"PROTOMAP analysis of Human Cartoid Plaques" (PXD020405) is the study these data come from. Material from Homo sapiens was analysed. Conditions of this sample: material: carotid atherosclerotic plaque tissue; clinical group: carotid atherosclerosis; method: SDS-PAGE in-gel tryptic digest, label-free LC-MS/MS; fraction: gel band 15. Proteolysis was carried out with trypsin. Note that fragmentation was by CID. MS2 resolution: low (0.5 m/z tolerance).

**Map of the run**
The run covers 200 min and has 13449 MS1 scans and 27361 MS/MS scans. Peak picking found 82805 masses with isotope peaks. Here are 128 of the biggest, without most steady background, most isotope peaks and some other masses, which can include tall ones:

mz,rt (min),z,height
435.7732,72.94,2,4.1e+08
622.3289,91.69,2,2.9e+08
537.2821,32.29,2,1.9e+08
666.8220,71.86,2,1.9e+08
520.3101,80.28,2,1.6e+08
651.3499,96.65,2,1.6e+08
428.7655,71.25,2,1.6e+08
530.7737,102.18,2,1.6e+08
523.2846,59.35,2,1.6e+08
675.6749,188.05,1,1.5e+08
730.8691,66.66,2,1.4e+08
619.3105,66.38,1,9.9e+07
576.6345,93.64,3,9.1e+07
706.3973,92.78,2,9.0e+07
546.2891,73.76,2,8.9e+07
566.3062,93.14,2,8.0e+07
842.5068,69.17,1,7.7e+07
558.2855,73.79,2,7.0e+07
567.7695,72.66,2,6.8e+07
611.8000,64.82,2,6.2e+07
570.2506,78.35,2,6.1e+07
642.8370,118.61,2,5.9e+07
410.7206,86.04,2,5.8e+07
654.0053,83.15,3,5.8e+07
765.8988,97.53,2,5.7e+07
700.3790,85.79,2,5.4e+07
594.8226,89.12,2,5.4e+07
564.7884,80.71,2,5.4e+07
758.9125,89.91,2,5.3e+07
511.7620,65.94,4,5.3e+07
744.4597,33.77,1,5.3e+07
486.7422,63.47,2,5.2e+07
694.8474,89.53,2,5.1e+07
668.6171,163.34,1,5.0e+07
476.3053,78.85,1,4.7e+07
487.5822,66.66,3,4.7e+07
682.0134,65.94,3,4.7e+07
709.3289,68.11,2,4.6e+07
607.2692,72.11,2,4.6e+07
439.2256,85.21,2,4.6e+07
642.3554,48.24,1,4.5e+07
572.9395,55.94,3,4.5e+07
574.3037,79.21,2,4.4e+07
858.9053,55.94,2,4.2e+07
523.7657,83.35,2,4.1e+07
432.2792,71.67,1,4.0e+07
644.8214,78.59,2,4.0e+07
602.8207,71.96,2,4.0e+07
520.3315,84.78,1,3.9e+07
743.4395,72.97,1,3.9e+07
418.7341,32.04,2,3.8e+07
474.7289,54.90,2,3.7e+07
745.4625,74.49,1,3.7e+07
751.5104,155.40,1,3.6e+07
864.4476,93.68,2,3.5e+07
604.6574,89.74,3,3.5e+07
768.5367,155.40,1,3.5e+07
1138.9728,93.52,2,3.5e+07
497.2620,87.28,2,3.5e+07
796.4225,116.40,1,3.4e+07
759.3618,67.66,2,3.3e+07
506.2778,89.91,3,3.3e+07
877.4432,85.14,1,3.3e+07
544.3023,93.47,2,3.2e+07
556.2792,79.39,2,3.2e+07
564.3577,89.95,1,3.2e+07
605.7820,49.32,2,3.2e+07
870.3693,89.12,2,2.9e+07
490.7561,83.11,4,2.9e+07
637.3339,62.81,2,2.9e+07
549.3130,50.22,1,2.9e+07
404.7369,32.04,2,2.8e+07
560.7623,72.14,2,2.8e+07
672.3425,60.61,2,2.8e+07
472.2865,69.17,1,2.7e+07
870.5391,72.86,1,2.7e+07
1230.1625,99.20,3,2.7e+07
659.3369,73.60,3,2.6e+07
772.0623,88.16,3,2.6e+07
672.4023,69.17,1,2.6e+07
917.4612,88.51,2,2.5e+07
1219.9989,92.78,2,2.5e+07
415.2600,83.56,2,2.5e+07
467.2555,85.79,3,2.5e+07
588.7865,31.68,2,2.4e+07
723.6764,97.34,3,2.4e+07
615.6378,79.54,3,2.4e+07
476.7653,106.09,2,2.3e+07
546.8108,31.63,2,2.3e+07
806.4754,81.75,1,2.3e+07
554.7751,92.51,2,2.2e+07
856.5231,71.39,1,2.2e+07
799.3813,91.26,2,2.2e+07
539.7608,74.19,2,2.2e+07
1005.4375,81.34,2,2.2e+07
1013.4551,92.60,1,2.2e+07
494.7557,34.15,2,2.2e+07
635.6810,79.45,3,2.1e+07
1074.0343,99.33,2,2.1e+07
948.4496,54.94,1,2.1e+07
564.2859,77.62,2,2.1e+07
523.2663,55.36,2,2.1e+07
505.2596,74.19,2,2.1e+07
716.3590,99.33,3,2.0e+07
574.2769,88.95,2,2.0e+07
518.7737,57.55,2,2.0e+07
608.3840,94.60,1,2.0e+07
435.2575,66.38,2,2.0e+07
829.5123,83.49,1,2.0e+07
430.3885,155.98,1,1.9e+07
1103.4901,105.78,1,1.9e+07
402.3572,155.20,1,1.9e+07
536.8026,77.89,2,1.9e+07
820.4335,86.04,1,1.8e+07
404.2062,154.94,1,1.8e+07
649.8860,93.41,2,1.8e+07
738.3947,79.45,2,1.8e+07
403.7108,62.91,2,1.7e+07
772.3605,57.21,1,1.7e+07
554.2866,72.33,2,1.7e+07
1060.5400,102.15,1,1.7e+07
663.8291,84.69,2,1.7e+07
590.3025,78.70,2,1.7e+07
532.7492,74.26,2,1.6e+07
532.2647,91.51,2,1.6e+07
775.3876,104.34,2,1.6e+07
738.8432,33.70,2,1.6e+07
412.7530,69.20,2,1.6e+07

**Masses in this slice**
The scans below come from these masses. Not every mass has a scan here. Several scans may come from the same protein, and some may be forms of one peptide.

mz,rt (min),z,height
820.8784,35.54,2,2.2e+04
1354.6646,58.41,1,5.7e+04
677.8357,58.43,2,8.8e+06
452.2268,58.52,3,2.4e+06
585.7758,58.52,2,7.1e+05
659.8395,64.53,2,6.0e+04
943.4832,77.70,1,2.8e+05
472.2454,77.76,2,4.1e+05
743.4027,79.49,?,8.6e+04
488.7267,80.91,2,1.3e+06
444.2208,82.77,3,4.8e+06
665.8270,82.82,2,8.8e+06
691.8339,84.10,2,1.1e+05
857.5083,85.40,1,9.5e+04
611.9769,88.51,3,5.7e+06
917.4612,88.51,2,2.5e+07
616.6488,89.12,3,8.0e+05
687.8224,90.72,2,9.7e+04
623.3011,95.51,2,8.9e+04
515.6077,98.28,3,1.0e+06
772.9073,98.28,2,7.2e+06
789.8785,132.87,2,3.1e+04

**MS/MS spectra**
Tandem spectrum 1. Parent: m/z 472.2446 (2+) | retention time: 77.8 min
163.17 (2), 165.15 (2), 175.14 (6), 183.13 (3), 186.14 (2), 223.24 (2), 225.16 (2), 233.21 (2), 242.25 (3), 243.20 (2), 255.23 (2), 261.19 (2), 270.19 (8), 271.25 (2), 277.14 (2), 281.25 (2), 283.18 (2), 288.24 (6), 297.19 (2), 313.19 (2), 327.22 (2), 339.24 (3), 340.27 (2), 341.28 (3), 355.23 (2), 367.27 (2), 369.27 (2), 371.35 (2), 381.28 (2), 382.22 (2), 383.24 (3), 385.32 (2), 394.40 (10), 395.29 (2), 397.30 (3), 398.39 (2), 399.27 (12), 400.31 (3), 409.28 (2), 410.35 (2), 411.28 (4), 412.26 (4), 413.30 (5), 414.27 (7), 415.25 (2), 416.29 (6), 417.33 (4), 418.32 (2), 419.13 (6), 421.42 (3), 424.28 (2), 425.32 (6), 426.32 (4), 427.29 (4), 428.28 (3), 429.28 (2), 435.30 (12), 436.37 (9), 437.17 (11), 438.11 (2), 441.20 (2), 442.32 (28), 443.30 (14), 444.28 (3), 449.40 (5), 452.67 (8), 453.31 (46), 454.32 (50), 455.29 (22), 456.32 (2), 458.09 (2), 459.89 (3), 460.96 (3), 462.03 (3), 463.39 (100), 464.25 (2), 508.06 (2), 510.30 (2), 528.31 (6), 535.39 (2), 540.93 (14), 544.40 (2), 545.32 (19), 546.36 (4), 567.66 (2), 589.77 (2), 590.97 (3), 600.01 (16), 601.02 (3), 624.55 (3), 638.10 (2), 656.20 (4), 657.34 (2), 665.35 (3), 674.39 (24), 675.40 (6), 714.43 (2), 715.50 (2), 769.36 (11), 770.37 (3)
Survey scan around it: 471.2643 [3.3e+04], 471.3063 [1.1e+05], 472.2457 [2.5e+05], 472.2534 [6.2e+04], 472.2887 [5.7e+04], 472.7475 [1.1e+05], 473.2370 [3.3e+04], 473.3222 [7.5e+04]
Proposed peptides: {"(fo)-QLEEQLR": 0.90}
From: Isoform 3 of Tropomyosin alpha-1 chain (TPM1, P09493-3) (or a close relative)
Assigned peaks: y1 = 175.14, y2 = 288.24, y3 = 416.29, y4 = 545.32, y5 = 674.39, y6++ = 394.40, b2 = 270.19, b6 = 769.36, b3-H2O = 381.28, b4-H2O = 510.30, a2 = 242.25, b3 or y3-NH3 = 399.27, precursor-H2O++ = 463.39, y4 iso1 = 546.36, y5 iso1 = 675.40

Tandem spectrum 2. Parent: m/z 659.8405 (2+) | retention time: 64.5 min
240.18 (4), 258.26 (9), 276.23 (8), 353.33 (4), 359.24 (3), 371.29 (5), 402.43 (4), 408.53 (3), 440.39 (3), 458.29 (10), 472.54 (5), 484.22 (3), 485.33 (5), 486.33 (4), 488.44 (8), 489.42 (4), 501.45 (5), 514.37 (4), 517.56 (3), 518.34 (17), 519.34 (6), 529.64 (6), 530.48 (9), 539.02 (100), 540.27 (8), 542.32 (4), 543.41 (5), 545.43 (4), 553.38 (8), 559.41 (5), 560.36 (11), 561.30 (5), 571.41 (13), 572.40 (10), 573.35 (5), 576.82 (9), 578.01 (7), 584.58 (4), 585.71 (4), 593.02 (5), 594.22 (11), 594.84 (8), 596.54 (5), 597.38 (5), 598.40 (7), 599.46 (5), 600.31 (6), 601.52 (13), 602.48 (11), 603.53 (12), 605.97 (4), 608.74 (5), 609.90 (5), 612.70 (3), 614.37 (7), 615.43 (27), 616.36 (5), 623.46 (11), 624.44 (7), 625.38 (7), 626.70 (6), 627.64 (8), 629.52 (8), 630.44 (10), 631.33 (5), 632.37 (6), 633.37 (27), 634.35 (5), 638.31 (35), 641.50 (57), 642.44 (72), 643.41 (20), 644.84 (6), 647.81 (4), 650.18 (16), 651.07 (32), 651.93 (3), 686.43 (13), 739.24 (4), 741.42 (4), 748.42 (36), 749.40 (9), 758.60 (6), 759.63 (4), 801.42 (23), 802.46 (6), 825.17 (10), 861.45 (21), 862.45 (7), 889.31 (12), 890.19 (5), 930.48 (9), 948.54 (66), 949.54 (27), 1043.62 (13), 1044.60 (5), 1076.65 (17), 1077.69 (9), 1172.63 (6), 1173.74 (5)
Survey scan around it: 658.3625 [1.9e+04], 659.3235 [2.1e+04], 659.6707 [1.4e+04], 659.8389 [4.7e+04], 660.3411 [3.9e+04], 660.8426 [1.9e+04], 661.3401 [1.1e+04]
Proposed peptides: {"LEKSIDDLEEK": 0.99}
From: Isoform 3 of Tropomyosin alpha-1 chain (TPM1, P09493-3) (or a close relative)
Assigned peaks: y2 = 276.23, y4 = 518.34, y5 = 633.37, y6 = 748.42, y7 = 861.45, y8 = 948.54, y9 = 1076.65, y9++ = 539.02, y10++ = 603.53, b3 = 371.29, b4 = 458.29, b5 = 571.41, b6 = 686.43, b7 = 801.42, b9 = 1043.62, b10 = 1172.63, y2-H2O = 258.26, y5-H2O = 615.43, y8-H2O = 930.48, b3-H2O = 353.33, b4-H2O = 440.39, b5-H2O = 553.38, a5 = 543.41, precursor-H2O++ = 651.07, y4 iso1 = 519.34, y5 iso1 = 634.35, y6 iso1 = 749.40, b7 iso1 = 802.46, y7 iso1 = 862.45, y8 iso1 = 949.54, b9 iso1 = 1044.60, y9 iso1 = 1077.69, b10 iso1 = 1173.74

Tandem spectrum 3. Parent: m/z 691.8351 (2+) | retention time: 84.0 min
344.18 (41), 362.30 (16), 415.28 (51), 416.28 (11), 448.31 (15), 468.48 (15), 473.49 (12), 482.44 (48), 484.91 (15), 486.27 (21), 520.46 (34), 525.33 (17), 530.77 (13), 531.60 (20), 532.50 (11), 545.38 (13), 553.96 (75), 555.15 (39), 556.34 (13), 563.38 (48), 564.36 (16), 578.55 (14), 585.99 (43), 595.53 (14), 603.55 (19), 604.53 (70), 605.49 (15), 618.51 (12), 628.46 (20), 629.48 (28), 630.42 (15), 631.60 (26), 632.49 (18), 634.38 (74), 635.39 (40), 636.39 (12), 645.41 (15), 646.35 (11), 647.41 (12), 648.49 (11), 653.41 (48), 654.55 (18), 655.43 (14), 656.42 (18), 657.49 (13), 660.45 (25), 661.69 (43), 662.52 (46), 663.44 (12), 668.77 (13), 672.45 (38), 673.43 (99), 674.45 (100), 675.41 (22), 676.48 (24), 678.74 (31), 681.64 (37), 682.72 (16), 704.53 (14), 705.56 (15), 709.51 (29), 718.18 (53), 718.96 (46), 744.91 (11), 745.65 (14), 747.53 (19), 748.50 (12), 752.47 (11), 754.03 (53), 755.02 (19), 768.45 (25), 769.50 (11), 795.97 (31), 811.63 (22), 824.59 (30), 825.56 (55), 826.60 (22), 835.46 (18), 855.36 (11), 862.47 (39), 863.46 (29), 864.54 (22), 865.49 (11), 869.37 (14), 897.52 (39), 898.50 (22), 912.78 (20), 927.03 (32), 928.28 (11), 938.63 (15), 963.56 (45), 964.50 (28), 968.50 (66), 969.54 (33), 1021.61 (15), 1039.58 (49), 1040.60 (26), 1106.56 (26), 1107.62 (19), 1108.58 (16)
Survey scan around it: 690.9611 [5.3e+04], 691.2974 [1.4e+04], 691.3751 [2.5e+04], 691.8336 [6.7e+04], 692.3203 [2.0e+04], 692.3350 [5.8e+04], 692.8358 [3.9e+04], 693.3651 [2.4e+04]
Proposed peptides: {"(fo)-ALMAAEDKYSQK": 0.80, "anything else": 0.20}
From: Isoform 3 of Tropomyosin alpha-1 chain (TPM1, P09493-3) (or a close relative), if the peptide is right
Assigned peaks: y3 = 362.30, y4 = 525.33, y5 = 653.41, y6 = 768.45, y7 = 897.52, y8 = 968.50, y8++ = 484.91, y9 = 1039.58, y9++ = 520.46, y10++ = 585.99, b3 = 344.18, b4 = 415.28, b5 = 486.27, b9 = 1021.61, b4 iso1 = 416.28, y5 iso1 = 654.55, y6 iso1 = 769.50, y7 iso1 = 898.50, y8 iso1 = 969.54, y9 iso1 = 1040.60

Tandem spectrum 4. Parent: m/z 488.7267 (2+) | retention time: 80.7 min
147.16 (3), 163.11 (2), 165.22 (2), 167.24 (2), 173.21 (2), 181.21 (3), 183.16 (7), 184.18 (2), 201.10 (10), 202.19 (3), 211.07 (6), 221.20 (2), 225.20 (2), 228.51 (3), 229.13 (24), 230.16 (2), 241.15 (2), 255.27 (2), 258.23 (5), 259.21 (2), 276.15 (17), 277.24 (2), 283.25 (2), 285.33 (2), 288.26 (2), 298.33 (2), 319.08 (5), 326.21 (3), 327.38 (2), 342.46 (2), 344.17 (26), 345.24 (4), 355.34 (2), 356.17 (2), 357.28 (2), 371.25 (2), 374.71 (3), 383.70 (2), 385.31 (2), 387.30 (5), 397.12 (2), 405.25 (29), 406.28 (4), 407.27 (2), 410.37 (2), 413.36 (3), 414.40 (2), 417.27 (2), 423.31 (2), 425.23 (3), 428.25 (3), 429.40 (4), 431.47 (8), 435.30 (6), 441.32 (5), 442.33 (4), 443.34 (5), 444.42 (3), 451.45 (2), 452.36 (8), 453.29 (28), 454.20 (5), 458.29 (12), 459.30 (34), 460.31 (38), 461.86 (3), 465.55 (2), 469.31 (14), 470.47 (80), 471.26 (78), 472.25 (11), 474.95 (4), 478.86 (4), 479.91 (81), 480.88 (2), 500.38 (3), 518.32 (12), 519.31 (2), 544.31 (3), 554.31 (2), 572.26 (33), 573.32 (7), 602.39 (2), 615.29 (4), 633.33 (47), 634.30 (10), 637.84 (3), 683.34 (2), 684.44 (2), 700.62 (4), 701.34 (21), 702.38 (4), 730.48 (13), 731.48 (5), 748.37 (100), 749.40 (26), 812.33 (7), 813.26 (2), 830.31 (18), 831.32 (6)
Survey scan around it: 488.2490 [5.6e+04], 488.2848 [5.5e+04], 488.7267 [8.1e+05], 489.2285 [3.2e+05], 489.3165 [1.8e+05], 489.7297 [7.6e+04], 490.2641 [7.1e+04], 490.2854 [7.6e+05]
Against scan 2, the neutral mass is about 342.23 Da lighter. Recurring here: scan 2's y2, y4, y5 and y6. Moved by the same mass: scan 2's b5 to 229.13 (b2 here), b6 to 344.17 (b3 here), b7 to 459.30 (b4 here), b9 to 701.34 (b6 here), b10 to 830.31 (b7 here).
Proposed peptides: {"(fo)-SIDDLEEK": 0.65, "S(fo)IDDLEEK": 0.25}
From: Isoform 3 of Tropomyosin alpha-1 chain (TPM1, P09493-3) (or a close relative)
Assigned peaks under the best match: y1 = 147.16, y2 = 276.15, y3 = 405.25, y4 = 518.32, y5 = 633.33, y6 = 748.37, y7++ = 431.47, b2 = 229.13, b3 = 344.17, b4 = 459.30, b5 = 572.26, b6 = 701.34, b7 = 830.31, y4-H2O = 500.38, y5-H2O = 615.29, b2-H2O = 211.07, b3-H2O = 326.21, b6-H2O = 683.34, b7-H2O = 812.33, a2 = 201.10, a5 = 544.31, precursor-H2O++ = 479.91, y3 iso1 = 406.28, y4 iso1 = 519.31, b5 iso1 = 573.32, y5 iso1 = 634.30, b6 iso1 = 702.38, y6 iso1 = 749.40, b7-H2O iso1 = 813.26, b7 iso1 = 831.32

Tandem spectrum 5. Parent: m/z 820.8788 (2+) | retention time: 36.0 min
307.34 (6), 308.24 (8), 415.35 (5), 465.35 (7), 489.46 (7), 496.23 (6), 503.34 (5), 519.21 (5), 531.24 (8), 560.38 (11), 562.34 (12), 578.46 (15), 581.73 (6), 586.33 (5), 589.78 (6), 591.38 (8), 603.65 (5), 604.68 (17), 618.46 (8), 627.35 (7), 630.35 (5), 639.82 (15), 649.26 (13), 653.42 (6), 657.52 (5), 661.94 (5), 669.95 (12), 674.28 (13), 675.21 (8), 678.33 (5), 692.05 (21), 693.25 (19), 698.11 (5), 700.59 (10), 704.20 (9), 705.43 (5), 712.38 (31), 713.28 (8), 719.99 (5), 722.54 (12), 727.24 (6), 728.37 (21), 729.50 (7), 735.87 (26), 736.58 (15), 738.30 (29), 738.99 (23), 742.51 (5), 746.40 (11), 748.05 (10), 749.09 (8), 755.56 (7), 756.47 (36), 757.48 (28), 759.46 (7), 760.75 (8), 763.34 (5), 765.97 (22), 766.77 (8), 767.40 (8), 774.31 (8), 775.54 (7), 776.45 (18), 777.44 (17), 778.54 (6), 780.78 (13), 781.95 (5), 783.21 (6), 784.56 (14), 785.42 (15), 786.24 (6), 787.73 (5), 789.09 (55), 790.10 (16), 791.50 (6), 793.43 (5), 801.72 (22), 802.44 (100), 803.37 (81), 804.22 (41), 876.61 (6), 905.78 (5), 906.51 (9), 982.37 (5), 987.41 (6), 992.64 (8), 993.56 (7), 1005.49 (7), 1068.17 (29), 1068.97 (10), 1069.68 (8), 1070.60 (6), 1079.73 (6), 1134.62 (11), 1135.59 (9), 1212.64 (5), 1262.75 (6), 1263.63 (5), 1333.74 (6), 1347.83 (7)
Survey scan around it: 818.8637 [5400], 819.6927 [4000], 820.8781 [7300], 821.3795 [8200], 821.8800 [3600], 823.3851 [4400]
Proposed peptides: {"VAHAKEENLSMHQM(ox)": 0.80, "VAHAKEENLSM(ox)HQM": 0.10}
From: Isoform 3 of Tropomyosin alpha-1 chain (TPM1, P09493-3) (or a close relative)
Assigned peaks under the best match: y4 = 562.34, y5 = 649.26, y8 = 1005.49, y9 = 1134.62, y12++ = 735.87, b3 = 308.24, b9 = 992.64, b10 = 1079.73, b12 = 1347.83, y8-H2O = 987.41, b6-H2O = 618.46, y9 iso1 = 1135.59

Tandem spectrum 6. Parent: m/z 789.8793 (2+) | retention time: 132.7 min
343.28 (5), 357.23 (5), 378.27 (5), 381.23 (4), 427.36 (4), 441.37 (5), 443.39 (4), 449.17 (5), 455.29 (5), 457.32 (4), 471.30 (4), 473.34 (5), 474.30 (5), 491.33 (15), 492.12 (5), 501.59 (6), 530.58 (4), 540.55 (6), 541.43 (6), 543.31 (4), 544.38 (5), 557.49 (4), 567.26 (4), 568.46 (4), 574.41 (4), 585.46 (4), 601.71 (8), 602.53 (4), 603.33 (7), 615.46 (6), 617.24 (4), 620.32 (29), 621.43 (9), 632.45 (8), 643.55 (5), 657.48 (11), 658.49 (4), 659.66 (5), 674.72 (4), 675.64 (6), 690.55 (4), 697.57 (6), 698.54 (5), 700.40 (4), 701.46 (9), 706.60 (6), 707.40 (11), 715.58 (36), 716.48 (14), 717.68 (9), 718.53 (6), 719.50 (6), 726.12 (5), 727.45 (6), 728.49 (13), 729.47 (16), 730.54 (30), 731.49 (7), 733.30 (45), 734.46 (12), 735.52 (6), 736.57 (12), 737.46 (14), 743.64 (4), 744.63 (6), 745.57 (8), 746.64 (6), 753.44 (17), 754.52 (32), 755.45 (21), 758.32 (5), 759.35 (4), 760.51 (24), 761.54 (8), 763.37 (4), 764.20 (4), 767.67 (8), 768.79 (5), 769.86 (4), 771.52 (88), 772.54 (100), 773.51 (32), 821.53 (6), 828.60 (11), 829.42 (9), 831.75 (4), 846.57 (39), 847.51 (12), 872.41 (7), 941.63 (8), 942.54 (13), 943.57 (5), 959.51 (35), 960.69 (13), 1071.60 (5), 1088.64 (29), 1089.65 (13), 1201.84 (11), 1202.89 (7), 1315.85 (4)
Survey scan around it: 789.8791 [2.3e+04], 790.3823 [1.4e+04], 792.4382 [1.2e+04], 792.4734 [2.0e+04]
Proposed peptides: {"QM(ox)LDQTLLELNNM": 0.99}
From: Isoform 3 of Tropomyosin alpha-1 chain (TPM1, P09493-3) (or a close relative)
Assigned peaks: y3 = 378.27, y4 = 491.33, y5 = 620.32, y7 = 846.57, b5 = 632.45, b8 = 959.51, b9 = 1088.64, b10 = 1201.84, b11 = 1315.85, y4-H2O = 473.34, y4-NH3 = 474.30, y5-NH3 = 603.33, b5-NH3 = 615.46, b8-H2O = 941.63, b8-NH3 = 942.54, b9-NH3 = 1071.60, y6 or b6 = 733.30, b7-H2O or y7-H2O = 828.60, y5 iso1 = 621.43, y7 iso1 = 847.51, b8-NH3 iso1 = 943.57, b8 iso1 = 960.69, b9 iso1 = 1089.65, b10 iso1 = 1202.89

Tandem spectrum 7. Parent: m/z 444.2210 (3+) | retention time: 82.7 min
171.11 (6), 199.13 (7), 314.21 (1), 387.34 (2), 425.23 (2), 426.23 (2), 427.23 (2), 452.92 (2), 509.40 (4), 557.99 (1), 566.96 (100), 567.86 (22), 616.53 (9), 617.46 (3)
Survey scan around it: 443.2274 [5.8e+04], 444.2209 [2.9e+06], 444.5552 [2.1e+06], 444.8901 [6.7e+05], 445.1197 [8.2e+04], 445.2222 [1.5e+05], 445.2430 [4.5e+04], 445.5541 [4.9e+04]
Proposed peptides: {"VVDLMAHMASKE": 0.90}
From: Glyceraldehyde-3-phosphate dehydrogenase (GAPDH, P04406)
Assigned peaks: y9++ = 509.40, y10++ = 566.96, y11++ = 616.53, b2 = 199.13, b3 = 314.21, a2 = 171.11

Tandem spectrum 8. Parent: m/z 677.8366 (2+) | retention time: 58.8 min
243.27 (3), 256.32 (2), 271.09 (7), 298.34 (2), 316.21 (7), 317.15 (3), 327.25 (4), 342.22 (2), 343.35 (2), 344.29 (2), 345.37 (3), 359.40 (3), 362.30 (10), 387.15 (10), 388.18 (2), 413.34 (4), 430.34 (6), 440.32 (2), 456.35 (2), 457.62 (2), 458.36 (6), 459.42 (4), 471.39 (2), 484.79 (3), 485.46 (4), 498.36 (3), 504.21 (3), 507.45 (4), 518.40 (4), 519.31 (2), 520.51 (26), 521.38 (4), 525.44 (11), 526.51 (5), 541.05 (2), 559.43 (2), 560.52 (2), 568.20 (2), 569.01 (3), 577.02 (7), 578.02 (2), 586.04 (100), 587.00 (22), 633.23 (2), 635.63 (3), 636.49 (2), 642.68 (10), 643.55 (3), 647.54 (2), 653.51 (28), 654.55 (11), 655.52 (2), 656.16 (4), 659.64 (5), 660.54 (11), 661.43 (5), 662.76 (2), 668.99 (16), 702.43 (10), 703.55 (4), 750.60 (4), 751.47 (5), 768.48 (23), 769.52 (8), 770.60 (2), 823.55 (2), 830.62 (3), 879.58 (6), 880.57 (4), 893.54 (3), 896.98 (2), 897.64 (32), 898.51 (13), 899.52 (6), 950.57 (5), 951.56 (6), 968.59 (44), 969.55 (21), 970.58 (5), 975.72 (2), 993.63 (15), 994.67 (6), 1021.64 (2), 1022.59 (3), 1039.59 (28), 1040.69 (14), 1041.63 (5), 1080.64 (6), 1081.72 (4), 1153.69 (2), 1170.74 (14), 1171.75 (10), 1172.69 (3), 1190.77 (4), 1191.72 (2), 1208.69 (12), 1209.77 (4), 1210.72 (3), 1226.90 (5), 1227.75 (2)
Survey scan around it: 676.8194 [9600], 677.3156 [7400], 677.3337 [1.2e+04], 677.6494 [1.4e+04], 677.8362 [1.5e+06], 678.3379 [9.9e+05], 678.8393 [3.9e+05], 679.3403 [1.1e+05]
Proposed peptides: {"ALMAAEDKYSQK": 0.99}
From: Isoform 3 of Tropomyosin alpha-1 chain (TPM1, P09493-3) (or a close relative)
Assigned peaks: y3 = 362.30, y4 = 525.44, y5 = 653.51, y6 = 768.48, y7 = 897.64, y8 = 968.59, y9 = 1039.59, y9++ = 520.51, y10 = 1170.74, y10++ = 586.04, y11++ = 642.68, b3 = 316.21, b4 = 387.15, b5 = 458.36, b7 = 702.43, b8 = 830.62, b9 = 993.63, b10 = 1080.64, b11 = 1208.69, y3-H2O = 344.29, y3-NH3 = 345.37, y4-H2O = 507.45, y6-NH3 = 751.47, y7-H2O = 879.58, y8-H2O = 950.57, y8-NH3 = 951.56, y9-H2O = 1021.64, y9-NH3 = 1022.59, y10-NH3 = 1153.69, b5-H2O = 440.32, a4 = 359.40, a5 = 430.34, precursor-H2O++ = 668.99, b4 iso1 = 388.18, y4 iso1 = 526.51, y5 iso1 = 654.55, b7 iso1 = 703.55, y6 iso1 = 769.52, y7 iso1 = 898.51, y8 iso1 = 969.55, b9 iso1 = 994.67, y9 iso1 = 1040.69, b10 iso1 = 1081.72, y10 iso1 = 1171.75, b11 iso1 = 1209.77

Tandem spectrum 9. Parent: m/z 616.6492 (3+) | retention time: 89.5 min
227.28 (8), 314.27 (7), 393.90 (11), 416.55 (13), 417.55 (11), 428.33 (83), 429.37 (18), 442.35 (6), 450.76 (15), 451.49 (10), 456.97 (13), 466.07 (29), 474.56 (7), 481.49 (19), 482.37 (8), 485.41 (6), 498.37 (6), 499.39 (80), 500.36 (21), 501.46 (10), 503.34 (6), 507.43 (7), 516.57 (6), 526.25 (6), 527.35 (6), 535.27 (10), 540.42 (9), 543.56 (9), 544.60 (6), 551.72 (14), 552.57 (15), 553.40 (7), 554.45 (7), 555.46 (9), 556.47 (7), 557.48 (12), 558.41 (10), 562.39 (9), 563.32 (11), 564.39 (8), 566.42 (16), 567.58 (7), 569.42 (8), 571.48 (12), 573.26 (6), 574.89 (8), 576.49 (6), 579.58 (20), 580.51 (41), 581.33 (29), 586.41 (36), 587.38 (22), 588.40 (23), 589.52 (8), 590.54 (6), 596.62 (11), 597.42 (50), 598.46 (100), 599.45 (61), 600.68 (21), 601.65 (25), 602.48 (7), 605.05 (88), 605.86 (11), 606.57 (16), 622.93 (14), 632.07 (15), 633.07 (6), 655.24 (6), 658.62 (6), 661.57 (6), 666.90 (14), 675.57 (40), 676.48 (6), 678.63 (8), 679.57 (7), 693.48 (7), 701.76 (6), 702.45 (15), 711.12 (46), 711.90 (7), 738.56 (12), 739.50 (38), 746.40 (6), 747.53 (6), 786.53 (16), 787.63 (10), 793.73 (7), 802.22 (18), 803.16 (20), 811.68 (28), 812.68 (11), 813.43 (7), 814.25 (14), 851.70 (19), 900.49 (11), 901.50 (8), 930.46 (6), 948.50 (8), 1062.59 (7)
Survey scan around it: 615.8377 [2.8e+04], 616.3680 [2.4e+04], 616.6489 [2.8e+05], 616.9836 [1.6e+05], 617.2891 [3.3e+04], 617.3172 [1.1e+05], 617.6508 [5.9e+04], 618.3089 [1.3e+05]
Proposed peptides: {"IISNASC(cam)TTNC(pam)LAPLAK": 0.70, "anything else": 0.30}
From: Glyceraldehyde-3-phosphate dehydrogenase (GAPDH, P04406), if the peptide is right
Assigned peaks: y7 = 786.53, y7++ = 393.90, y8 = 900.49, y8++ = 450.76, y11++ = 632.07, y15++ = 811.68, b2 = 227.28, b6 = 586.41, b7 = 746.40, b9 = 948.50, b10 = 1062.59, b16++ = 851.70, b9-H2O = 930.46, y4 or b4 = 428.33, y5 or b5 = 499.39, y12++ or b12++ = 675.57, y13++ or b13++ = 711.12, y7 iso1 = 787.63, y8 iso1 = 901.50

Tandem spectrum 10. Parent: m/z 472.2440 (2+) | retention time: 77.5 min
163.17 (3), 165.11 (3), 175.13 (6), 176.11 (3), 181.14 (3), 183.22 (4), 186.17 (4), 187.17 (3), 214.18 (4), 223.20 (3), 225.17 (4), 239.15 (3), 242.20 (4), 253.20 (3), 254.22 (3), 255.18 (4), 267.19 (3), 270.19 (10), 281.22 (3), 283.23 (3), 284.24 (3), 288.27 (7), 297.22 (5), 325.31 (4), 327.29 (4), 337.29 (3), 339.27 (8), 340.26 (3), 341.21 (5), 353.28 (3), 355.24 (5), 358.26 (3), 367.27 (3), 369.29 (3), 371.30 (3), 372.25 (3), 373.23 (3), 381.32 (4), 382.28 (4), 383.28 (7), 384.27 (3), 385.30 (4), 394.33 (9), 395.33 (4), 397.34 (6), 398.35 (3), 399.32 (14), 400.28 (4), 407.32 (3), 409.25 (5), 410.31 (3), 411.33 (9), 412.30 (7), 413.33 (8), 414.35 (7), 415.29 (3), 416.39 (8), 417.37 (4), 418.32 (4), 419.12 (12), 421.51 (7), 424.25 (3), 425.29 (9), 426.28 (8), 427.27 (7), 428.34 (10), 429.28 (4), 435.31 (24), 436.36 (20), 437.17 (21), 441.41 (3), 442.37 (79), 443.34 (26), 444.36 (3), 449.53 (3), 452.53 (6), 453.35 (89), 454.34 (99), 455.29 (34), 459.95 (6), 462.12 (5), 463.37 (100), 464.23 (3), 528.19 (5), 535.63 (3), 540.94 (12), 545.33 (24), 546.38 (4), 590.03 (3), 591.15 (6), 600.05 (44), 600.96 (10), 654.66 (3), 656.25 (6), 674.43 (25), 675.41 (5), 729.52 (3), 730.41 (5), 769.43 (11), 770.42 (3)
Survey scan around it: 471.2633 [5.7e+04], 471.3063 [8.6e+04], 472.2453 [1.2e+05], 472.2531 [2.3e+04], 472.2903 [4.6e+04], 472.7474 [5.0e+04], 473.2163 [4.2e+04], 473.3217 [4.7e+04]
Same precursor as scan 1 and at about the same time. Shared peaks include scan 1's b2, b6, y1, y2, y3, y4, y5 and y6++.
Proposed peptides: {"(fo)-QLEEQLR": 0.90}
From: Isoform 3 of Tropomyosin alpha-1 chain (TPM1, P09493-3) (or a close relative)
Assigned peaks: y1 = 175.13, y2 = 288.27, y3 = 416.39, y4 = 545.33, y5 = 674.43, y6++ = 394.33, b2 = 270.19, b6 = 769.43, b2-NH3 = 253.20, b3-H2O = 381.32, b3-NH3 = 382.28, a2 = 242.20, a3 = 371.30, b3 or y3-NH3 = 399.32, precursor-H2O++ = 463.37, y4 iso1 = 546.38, y5 iso1 = 675.41

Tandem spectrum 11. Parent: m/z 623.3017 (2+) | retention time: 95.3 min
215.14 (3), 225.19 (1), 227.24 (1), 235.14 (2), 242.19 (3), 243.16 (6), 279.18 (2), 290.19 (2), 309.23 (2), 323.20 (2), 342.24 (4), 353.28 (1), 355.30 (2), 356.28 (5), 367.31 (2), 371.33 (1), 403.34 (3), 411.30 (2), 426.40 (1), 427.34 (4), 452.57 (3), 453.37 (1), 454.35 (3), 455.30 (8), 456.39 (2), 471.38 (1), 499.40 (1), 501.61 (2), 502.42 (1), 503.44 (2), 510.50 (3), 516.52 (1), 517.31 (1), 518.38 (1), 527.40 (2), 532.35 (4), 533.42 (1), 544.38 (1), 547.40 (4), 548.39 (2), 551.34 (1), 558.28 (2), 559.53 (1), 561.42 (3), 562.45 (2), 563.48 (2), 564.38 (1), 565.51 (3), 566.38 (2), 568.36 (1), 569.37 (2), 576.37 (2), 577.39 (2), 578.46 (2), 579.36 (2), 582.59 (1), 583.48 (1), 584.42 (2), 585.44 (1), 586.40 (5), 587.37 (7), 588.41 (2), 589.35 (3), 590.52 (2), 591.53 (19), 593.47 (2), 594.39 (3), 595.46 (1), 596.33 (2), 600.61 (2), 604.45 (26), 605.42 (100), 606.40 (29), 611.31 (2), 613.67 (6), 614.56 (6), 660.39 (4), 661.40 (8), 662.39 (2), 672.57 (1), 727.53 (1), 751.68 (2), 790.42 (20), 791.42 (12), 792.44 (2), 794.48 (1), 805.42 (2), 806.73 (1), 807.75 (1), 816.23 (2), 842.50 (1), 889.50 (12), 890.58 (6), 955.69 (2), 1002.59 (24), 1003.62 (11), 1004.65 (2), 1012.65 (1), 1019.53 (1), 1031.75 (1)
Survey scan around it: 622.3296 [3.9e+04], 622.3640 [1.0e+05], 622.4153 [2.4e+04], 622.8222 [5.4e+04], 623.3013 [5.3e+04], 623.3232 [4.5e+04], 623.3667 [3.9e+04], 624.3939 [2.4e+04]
Proposed peptides: {"(fo)-VVDLMAHM(ox)ASK": 0.35, "anything else": 0.65}
From: Glyceraldehyde-3-phosphate dehydrogenase (GAPDH, P04406), if the peptide is right
Assigned peaks: y5 = 589.35, y6 = 660.39, y7 = 791.42, b3 = 342.24, b4 = 455.30, b5 = 586.40, y9-NH3 = 1002.59, a4 = 427.34, b4 iso1 = 456.39, y7 iso1 = 792.44, y9-NH3 iso1 = 1003.62

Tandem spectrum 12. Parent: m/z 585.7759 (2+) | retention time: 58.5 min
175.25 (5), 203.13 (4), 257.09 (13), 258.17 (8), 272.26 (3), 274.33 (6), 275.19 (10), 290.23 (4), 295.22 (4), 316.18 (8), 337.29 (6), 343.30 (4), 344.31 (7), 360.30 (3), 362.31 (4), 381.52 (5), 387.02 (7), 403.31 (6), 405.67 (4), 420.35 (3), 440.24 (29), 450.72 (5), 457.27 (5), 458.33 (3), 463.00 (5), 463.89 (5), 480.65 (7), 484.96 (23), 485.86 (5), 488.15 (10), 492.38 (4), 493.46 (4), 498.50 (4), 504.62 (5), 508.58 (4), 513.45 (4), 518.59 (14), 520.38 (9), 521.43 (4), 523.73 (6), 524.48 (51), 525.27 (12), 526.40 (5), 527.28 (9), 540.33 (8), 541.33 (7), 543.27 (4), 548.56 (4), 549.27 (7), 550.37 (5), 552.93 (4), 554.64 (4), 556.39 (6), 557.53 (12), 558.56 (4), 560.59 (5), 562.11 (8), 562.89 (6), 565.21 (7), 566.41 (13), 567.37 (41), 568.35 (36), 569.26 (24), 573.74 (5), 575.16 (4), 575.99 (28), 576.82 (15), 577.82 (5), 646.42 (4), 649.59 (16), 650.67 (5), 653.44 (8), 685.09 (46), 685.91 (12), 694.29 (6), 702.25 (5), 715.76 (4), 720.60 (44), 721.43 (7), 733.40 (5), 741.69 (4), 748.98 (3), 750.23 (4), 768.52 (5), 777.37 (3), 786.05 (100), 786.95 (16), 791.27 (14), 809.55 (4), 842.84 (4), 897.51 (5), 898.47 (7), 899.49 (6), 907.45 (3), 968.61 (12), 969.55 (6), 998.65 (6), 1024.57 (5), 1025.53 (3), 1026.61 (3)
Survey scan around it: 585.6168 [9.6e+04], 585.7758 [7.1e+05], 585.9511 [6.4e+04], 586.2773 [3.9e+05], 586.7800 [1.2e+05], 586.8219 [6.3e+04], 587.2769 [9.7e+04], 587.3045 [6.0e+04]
Against scan 8, this peptide measures about 184.12 Da lighter. The peaks in common include that scan's y3, y5, y6, y7, y8 and y9++. Shifted by that mass: scan 8's b4 to 203.13 (b2 here), b5 to 274.33 (b3 here), b8 to 646.42 (b6 here), b9 to 809.55 (b7 here), b11 to 1024.57 (b9 here).
Proposed peptides: {"MAAEDKYSQK": 0.99}
From: Isoform 3 of Tropomyosin alpha-1 chain (TPM1, P09493-3) (or a close relative)
Assigned peaks: y2 = 275.19, y3 = 362.31, y5 = 653.44, y6 = 768.52, y7 = 897.51, y8 = 968.61, y8++ = 484.96, y9++ = 520.38, b2 = 203.13, b3 = 274.33, b4 = 403.31, b6 = 646.42, b7 = 809.55, b9 = 1024.57, y3-H2O = 344.31, b7-H2O = 791.27, a2 = 175.25, y2-H2O or b3-NH3 = 257.09, y8 iso1 = 969.55, b9 iso1 = 1025.53

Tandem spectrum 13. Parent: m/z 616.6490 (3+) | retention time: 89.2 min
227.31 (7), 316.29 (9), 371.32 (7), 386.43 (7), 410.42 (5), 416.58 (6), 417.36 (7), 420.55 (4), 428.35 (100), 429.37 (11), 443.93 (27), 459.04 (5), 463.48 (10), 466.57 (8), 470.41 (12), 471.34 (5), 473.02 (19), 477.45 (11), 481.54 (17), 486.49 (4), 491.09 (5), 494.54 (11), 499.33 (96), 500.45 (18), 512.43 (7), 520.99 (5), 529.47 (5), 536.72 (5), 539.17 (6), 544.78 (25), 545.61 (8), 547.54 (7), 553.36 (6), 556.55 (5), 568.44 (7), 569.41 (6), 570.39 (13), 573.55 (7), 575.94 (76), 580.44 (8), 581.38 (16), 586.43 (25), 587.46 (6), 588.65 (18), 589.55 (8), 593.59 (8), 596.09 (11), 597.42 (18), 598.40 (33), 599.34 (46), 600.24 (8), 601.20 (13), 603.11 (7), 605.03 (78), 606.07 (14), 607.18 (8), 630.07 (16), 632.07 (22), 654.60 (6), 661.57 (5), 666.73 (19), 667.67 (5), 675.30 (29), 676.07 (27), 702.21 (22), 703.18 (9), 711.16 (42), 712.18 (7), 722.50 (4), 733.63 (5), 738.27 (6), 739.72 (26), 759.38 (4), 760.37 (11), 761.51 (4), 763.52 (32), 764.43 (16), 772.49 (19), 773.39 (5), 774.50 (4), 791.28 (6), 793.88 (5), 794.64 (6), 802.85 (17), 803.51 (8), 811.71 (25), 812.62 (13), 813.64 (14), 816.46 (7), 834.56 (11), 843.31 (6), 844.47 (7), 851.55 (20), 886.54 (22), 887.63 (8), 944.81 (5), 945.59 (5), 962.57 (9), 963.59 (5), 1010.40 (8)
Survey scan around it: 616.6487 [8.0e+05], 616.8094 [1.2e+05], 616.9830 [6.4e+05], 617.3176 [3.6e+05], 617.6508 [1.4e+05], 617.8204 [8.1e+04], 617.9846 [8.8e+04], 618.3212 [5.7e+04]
Proposed peptides: {"IISNASC(pam)TTNC(cam)LAPLAK": 0.80, "anything else": 0.20}
From: Glyceraldehyde-3-phosphate dehydrogenase (GAPDH, P04406), if the peptide is right
Assigned peaks: y7 = 772.49, y8 = 886.54, y8++ = 443.93, y9++ = 494.54, y10++ = 544.78, y11++ = 632.07, y15++ = 811.71, b2 = 227.31, b6 = 586.43, b7 = 760.37, b9 = 962.57, b16++ = 851.55, b9-H2O++ = 473.02, y4 or b4 = 428.35, y5 or b5 = 499.33, y12++ or b12++ = 675.30, y13++ or b13++ = 711.16, b6 iso1 = 587.46, b7 iso1 = 761.51, y7 iso1 = 773.39, y8 iso1 = 887.63, b9 iso1 = 963.59

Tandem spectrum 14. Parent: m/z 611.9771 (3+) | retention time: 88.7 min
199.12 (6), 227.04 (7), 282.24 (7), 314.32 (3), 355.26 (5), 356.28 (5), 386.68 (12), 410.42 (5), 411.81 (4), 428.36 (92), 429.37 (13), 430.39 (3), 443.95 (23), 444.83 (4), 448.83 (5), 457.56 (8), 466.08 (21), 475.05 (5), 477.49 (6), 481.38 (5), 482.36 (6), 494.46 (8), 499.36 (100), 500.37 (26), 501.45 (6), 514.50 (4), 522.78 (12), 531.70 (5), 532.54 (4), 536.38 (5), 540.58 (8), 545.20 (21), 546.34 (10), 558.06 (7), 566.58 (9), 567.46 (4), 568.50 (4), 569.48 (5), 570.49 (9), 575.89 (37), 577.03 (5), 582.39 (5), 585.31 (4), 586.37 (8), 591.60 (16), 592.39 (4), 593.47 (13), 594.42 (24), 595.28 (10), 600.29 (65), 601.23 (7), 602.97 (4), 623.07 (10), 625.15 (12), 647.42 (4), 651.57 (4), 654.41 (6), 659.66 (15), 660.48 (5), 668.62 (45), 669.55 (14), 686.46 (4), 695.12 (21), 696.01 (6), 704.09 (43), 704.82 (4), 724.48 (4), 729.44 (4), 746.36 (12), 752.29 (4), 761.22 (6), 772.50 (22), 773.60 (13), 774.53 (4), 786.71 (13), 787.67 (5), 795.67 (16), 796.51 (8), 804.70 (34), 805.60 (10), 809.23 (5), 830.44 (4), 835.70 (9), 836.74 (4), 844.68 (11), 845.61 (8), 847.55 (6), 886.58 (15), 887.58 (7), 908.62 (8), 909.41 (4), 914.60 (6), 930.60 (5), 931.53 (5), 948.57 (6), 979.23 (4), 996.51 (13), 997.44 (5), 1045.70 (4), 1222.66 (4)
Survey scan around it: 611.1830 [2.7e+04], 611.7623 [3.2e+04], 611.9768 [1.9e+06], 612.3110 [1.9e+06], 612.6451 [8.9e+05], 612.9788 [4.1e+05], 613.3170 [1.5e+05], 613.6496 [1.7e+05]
Proposed peptides: {"IISNASC(cam)TTNC(cam)LAPLAK": 0.99}
From: Glyceraldehyde-3-phosphate dehydrogenase (GAPDH, P04406)
Assigned peaks: y7 = 772.50, y8 = 886.58, y8++ = 443.95, y9++ = 494.46, y10++ = 545.20, y11++ = 625.15, y15++ = 804.70, b6 = 586.37, b7 = 746.36, b8 = 847.55, b9 = 948.57, b11 = 1222.66, b16++ = 844.68, y6-H2O = 594.42, y15-H2O++ = 795.67, b7-NH3 = 729.44, b8-NH3 = 830.44, b9-NH3 = 931.53, b10-H2O++ = 522.78, b16-H2O++ = 835.70, y4 or b4 = 428.36, y5 or b5 = 499.36, y12++ or b12++ = 668.62, b13-H2O++ or y13-H2O++ = 695.12, y13++ or b13++ = 704.09, y6-H2O iso1 = 595.28, y7 iso1 = 773.60, y8 iso1 = 887.58

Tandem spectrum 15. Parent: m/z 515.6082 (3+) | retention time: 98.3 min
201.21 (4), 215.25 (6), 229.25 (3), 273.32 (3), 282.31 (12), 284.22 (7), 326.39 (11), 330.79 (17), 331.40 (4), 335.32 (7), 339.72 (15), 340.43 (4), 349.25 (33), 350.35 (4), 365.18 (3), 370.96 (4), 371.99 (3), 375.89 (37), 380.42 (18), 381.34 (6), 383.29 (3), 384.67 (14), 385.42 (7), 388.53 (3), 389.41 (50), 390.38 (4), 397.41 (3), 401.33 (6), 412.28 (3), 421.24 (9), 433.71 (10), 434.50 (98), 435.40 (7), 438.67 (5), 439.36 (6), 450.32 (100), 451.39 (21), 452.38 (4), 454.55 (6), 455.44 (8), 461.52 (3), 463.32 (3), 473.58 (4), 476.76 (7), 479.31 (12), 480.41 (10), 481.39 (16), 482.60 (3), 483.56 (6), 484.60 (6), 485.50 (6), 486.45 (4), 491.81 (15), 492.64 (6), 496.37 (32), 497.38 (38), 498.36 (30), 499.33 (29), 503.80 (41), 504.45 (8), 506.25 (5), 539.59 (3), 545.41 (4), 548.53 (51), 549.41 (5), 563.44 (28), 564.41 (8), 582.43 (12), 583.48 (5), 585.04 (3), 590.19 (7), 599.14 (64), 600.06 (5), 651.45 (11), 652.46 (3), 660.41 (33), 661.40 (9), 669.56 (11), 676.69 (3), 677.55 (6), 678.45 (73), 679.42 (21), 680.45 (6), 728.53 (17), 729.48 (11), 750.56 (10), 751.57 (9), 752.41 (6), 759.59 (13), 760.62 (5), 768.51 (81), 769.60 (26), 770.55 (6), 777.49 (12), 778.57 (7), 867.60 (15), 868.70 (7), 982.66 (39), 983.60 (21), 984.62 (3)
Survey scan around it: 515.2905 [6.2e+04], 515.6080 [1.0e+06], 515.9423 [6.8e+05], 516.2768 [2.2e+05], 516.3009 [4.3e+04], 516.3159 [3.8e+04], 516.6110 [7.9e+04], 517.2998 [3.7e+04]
Proposed peptides: {"VPTANVSVVDLTC(cam)R(me)": 0.90}
From: Glyceraldehyde-3-phosphate dehydrogenase (GAPDH, P04406)
Assigned peaks: y2 = 349.25, y3 = 450.32, y4 = 563.44, y4++ = 282.31, y5 = 678.45, y5++ = 339.72, y6 = 777.49, y6++ = 389.41, b6 = 582.43, b7 = 669.56, b7++ = 335.32, b8 = 768.51, b8++ = 384.67, b9 = 867.60, b9++ = 434.50, b10 = 982.66, b10++ = 491.81, b11++ = 548.53, b12++ = 599.14, y4-H2O = 545.41, y5-H2O = 660.41, b7-H2O = 651.45, b7-H2O++ = 326.39, b8-H2O = 750.56, b8-H2O++ = 375.89, y2 iso1 = 350.35, y3 iso1 = 451.39, b6 iso1 = 583.48, y5 iso1 = 679.42, b8 iso1 = 769.60, y6 iso1 = 778.57, b9 iso1 = 868.70, b10 iso1 = 983.60

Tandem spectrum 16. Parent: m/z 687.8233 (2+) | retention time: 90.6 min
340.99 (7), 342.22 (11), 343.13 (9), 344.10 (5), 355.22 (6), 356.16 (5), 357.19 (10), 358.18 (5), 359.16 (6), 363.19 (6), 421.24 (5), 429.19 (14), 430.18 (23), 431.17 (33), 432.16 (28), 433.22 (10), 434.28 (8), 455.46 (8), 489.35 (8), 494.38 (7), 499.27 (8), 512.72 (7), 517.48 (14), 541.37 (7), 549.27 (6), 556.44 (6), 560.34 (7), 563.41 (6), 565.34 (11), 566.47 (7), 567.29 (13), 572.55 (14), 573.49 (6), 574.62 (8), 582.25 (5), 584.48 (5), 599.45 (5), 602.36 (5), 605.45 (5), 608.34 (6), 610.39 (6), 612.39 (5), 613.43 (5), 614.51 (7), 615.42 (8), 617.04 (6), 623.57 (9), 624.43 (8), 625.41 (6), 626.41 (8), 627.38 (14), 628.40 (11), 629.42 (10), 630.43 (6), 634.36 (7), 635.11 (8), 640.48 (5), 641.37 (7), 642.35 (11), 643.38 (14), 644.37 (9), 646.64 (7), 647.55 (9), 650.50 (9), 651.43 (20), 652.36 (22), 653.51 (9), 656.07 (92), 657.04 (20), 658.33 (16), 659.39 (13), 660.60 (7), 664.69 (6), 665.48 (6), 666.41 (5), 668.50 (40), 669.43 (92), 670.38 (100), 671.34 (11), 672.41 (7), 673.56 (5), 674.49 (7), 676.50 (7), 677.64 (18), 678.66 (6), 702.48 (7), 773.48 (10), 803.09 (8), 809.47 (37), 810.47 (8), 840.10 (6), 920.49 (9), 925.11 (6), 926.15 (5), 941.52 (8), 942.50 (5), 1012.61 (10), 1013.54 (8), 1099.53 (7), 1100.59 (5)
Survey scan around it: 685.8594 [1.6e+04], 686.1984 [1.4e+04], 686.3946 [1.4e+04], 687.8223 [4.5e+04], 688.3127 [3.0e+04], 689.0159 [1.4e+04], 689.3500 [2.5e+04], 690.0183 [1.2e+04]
Proposed peptides: {"(fo)-VVDLM(ox)AHMASKE": 0.35, "anything else": 0.65}
From: Glyceraldehyde-3-phosphate dehydrogenase (GAPDH, P04406), if the peptide is right
Assigned peaks: y3 = 363.19, y5 = 565.34, y7 = 773.48, y8 = 920.49, y9++ = 517.48, b3 = 342.22, b5 = 602.36, b8 = 941.52, b9 = 1012.61, b10 = 1099.53, b8 iso1 = 942.50, b9 iso1 = 1013.54, b10 iso1 = 1100.59

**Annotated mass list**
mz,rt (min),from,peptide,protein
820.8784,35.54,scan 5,VAHAKEENLSMHQM(ox) (site uncertain),TPM1 (or a close relative)
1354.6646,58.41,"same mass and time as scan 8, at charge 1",ALMAAEDKYSQK,TPM1 (or a close relative)
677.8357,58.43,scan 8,ALMAAEDKYSQK,TPM1 (or a close relative)
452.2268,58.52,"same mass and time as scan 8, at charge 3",ALMAAEDKYSQK,TPM1 (or a close relative)
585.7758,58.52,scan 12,MAAEDKYSQK,TPM1 (or a close relative)
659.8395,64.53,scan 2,LEKSIDDLEEK,TPM1 (or a close relative)
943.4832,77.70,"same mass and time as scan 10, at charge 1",(fo)-QLEEQLR,TPM1 (or a close relative)
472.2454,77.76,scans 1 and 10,(fo)-QLEEQLR,TPM1 (or a close relative)
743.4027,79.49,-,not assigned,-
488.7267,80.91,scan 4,(fo)-SIDDLEEK (site uncertain),TPM1 (or a close relative)
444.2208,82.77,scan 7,VVDLMAHMASKE,GAPDH
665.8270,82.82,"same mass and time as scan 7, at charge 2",VVDLMAHMASKE,GAPDH
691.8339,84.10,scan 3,(fo)-ALMAAEDKYSQK (uncertain),"TPM1 (or a close relative), if the peptide is right"
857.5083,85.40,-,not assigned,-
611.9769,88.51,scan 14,IISNASC(cam)TTNC(cam)LAPLAK,GAPDH
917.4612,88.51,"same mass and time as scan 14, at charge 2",IISNASC(cam)TTNC(cam)LAPLAK,GAPDH
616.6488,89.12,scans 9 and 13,IISNASC(pam)TTNC(cam)LAPLAK (uncertain),"GAPDH, if the peptide is right"
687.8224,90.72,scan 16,(fo)-VVDLM(ox)AHMASKE (only a guess),"GAPDH, if the peptide is right"
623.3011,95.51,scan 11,(fo)-VVDLMAHM(ox)ASK (only a guess),"GAPDH, if the peptide is right"
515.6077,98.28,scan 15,VPTANVSVVDLTC(cam)R(me),GAPDH
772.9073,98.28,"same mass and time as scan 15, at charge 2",VPTANVSVVDLTC(cam)R(me),GAPDH
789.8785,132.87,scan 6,QM(ox)LDQTLLELNNM,TPM1 (or a close relative)

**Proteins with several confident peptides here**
- Scans 1, 2, 4, 5, 6, 8, 10 and 12: 7 peptides of Isoform 3 of Tropomyosin alpha-1 chain (TPM1, P09493-3). These scans cover residues 192-198, 206-217 and 249-284 of its 284 residues. Each could also come from a close relative. Scan 3 may belong here too.
- Scans 7, 14 and 15: 3 peptides of Glyceraldehyde-3-phosphate dehydrogenase (GAPDH, P04406). These scans cover residues 146-162, 235-248 and 324-335 of its 335 residues. Scans 9, 11, 13 and 16 may belong here too.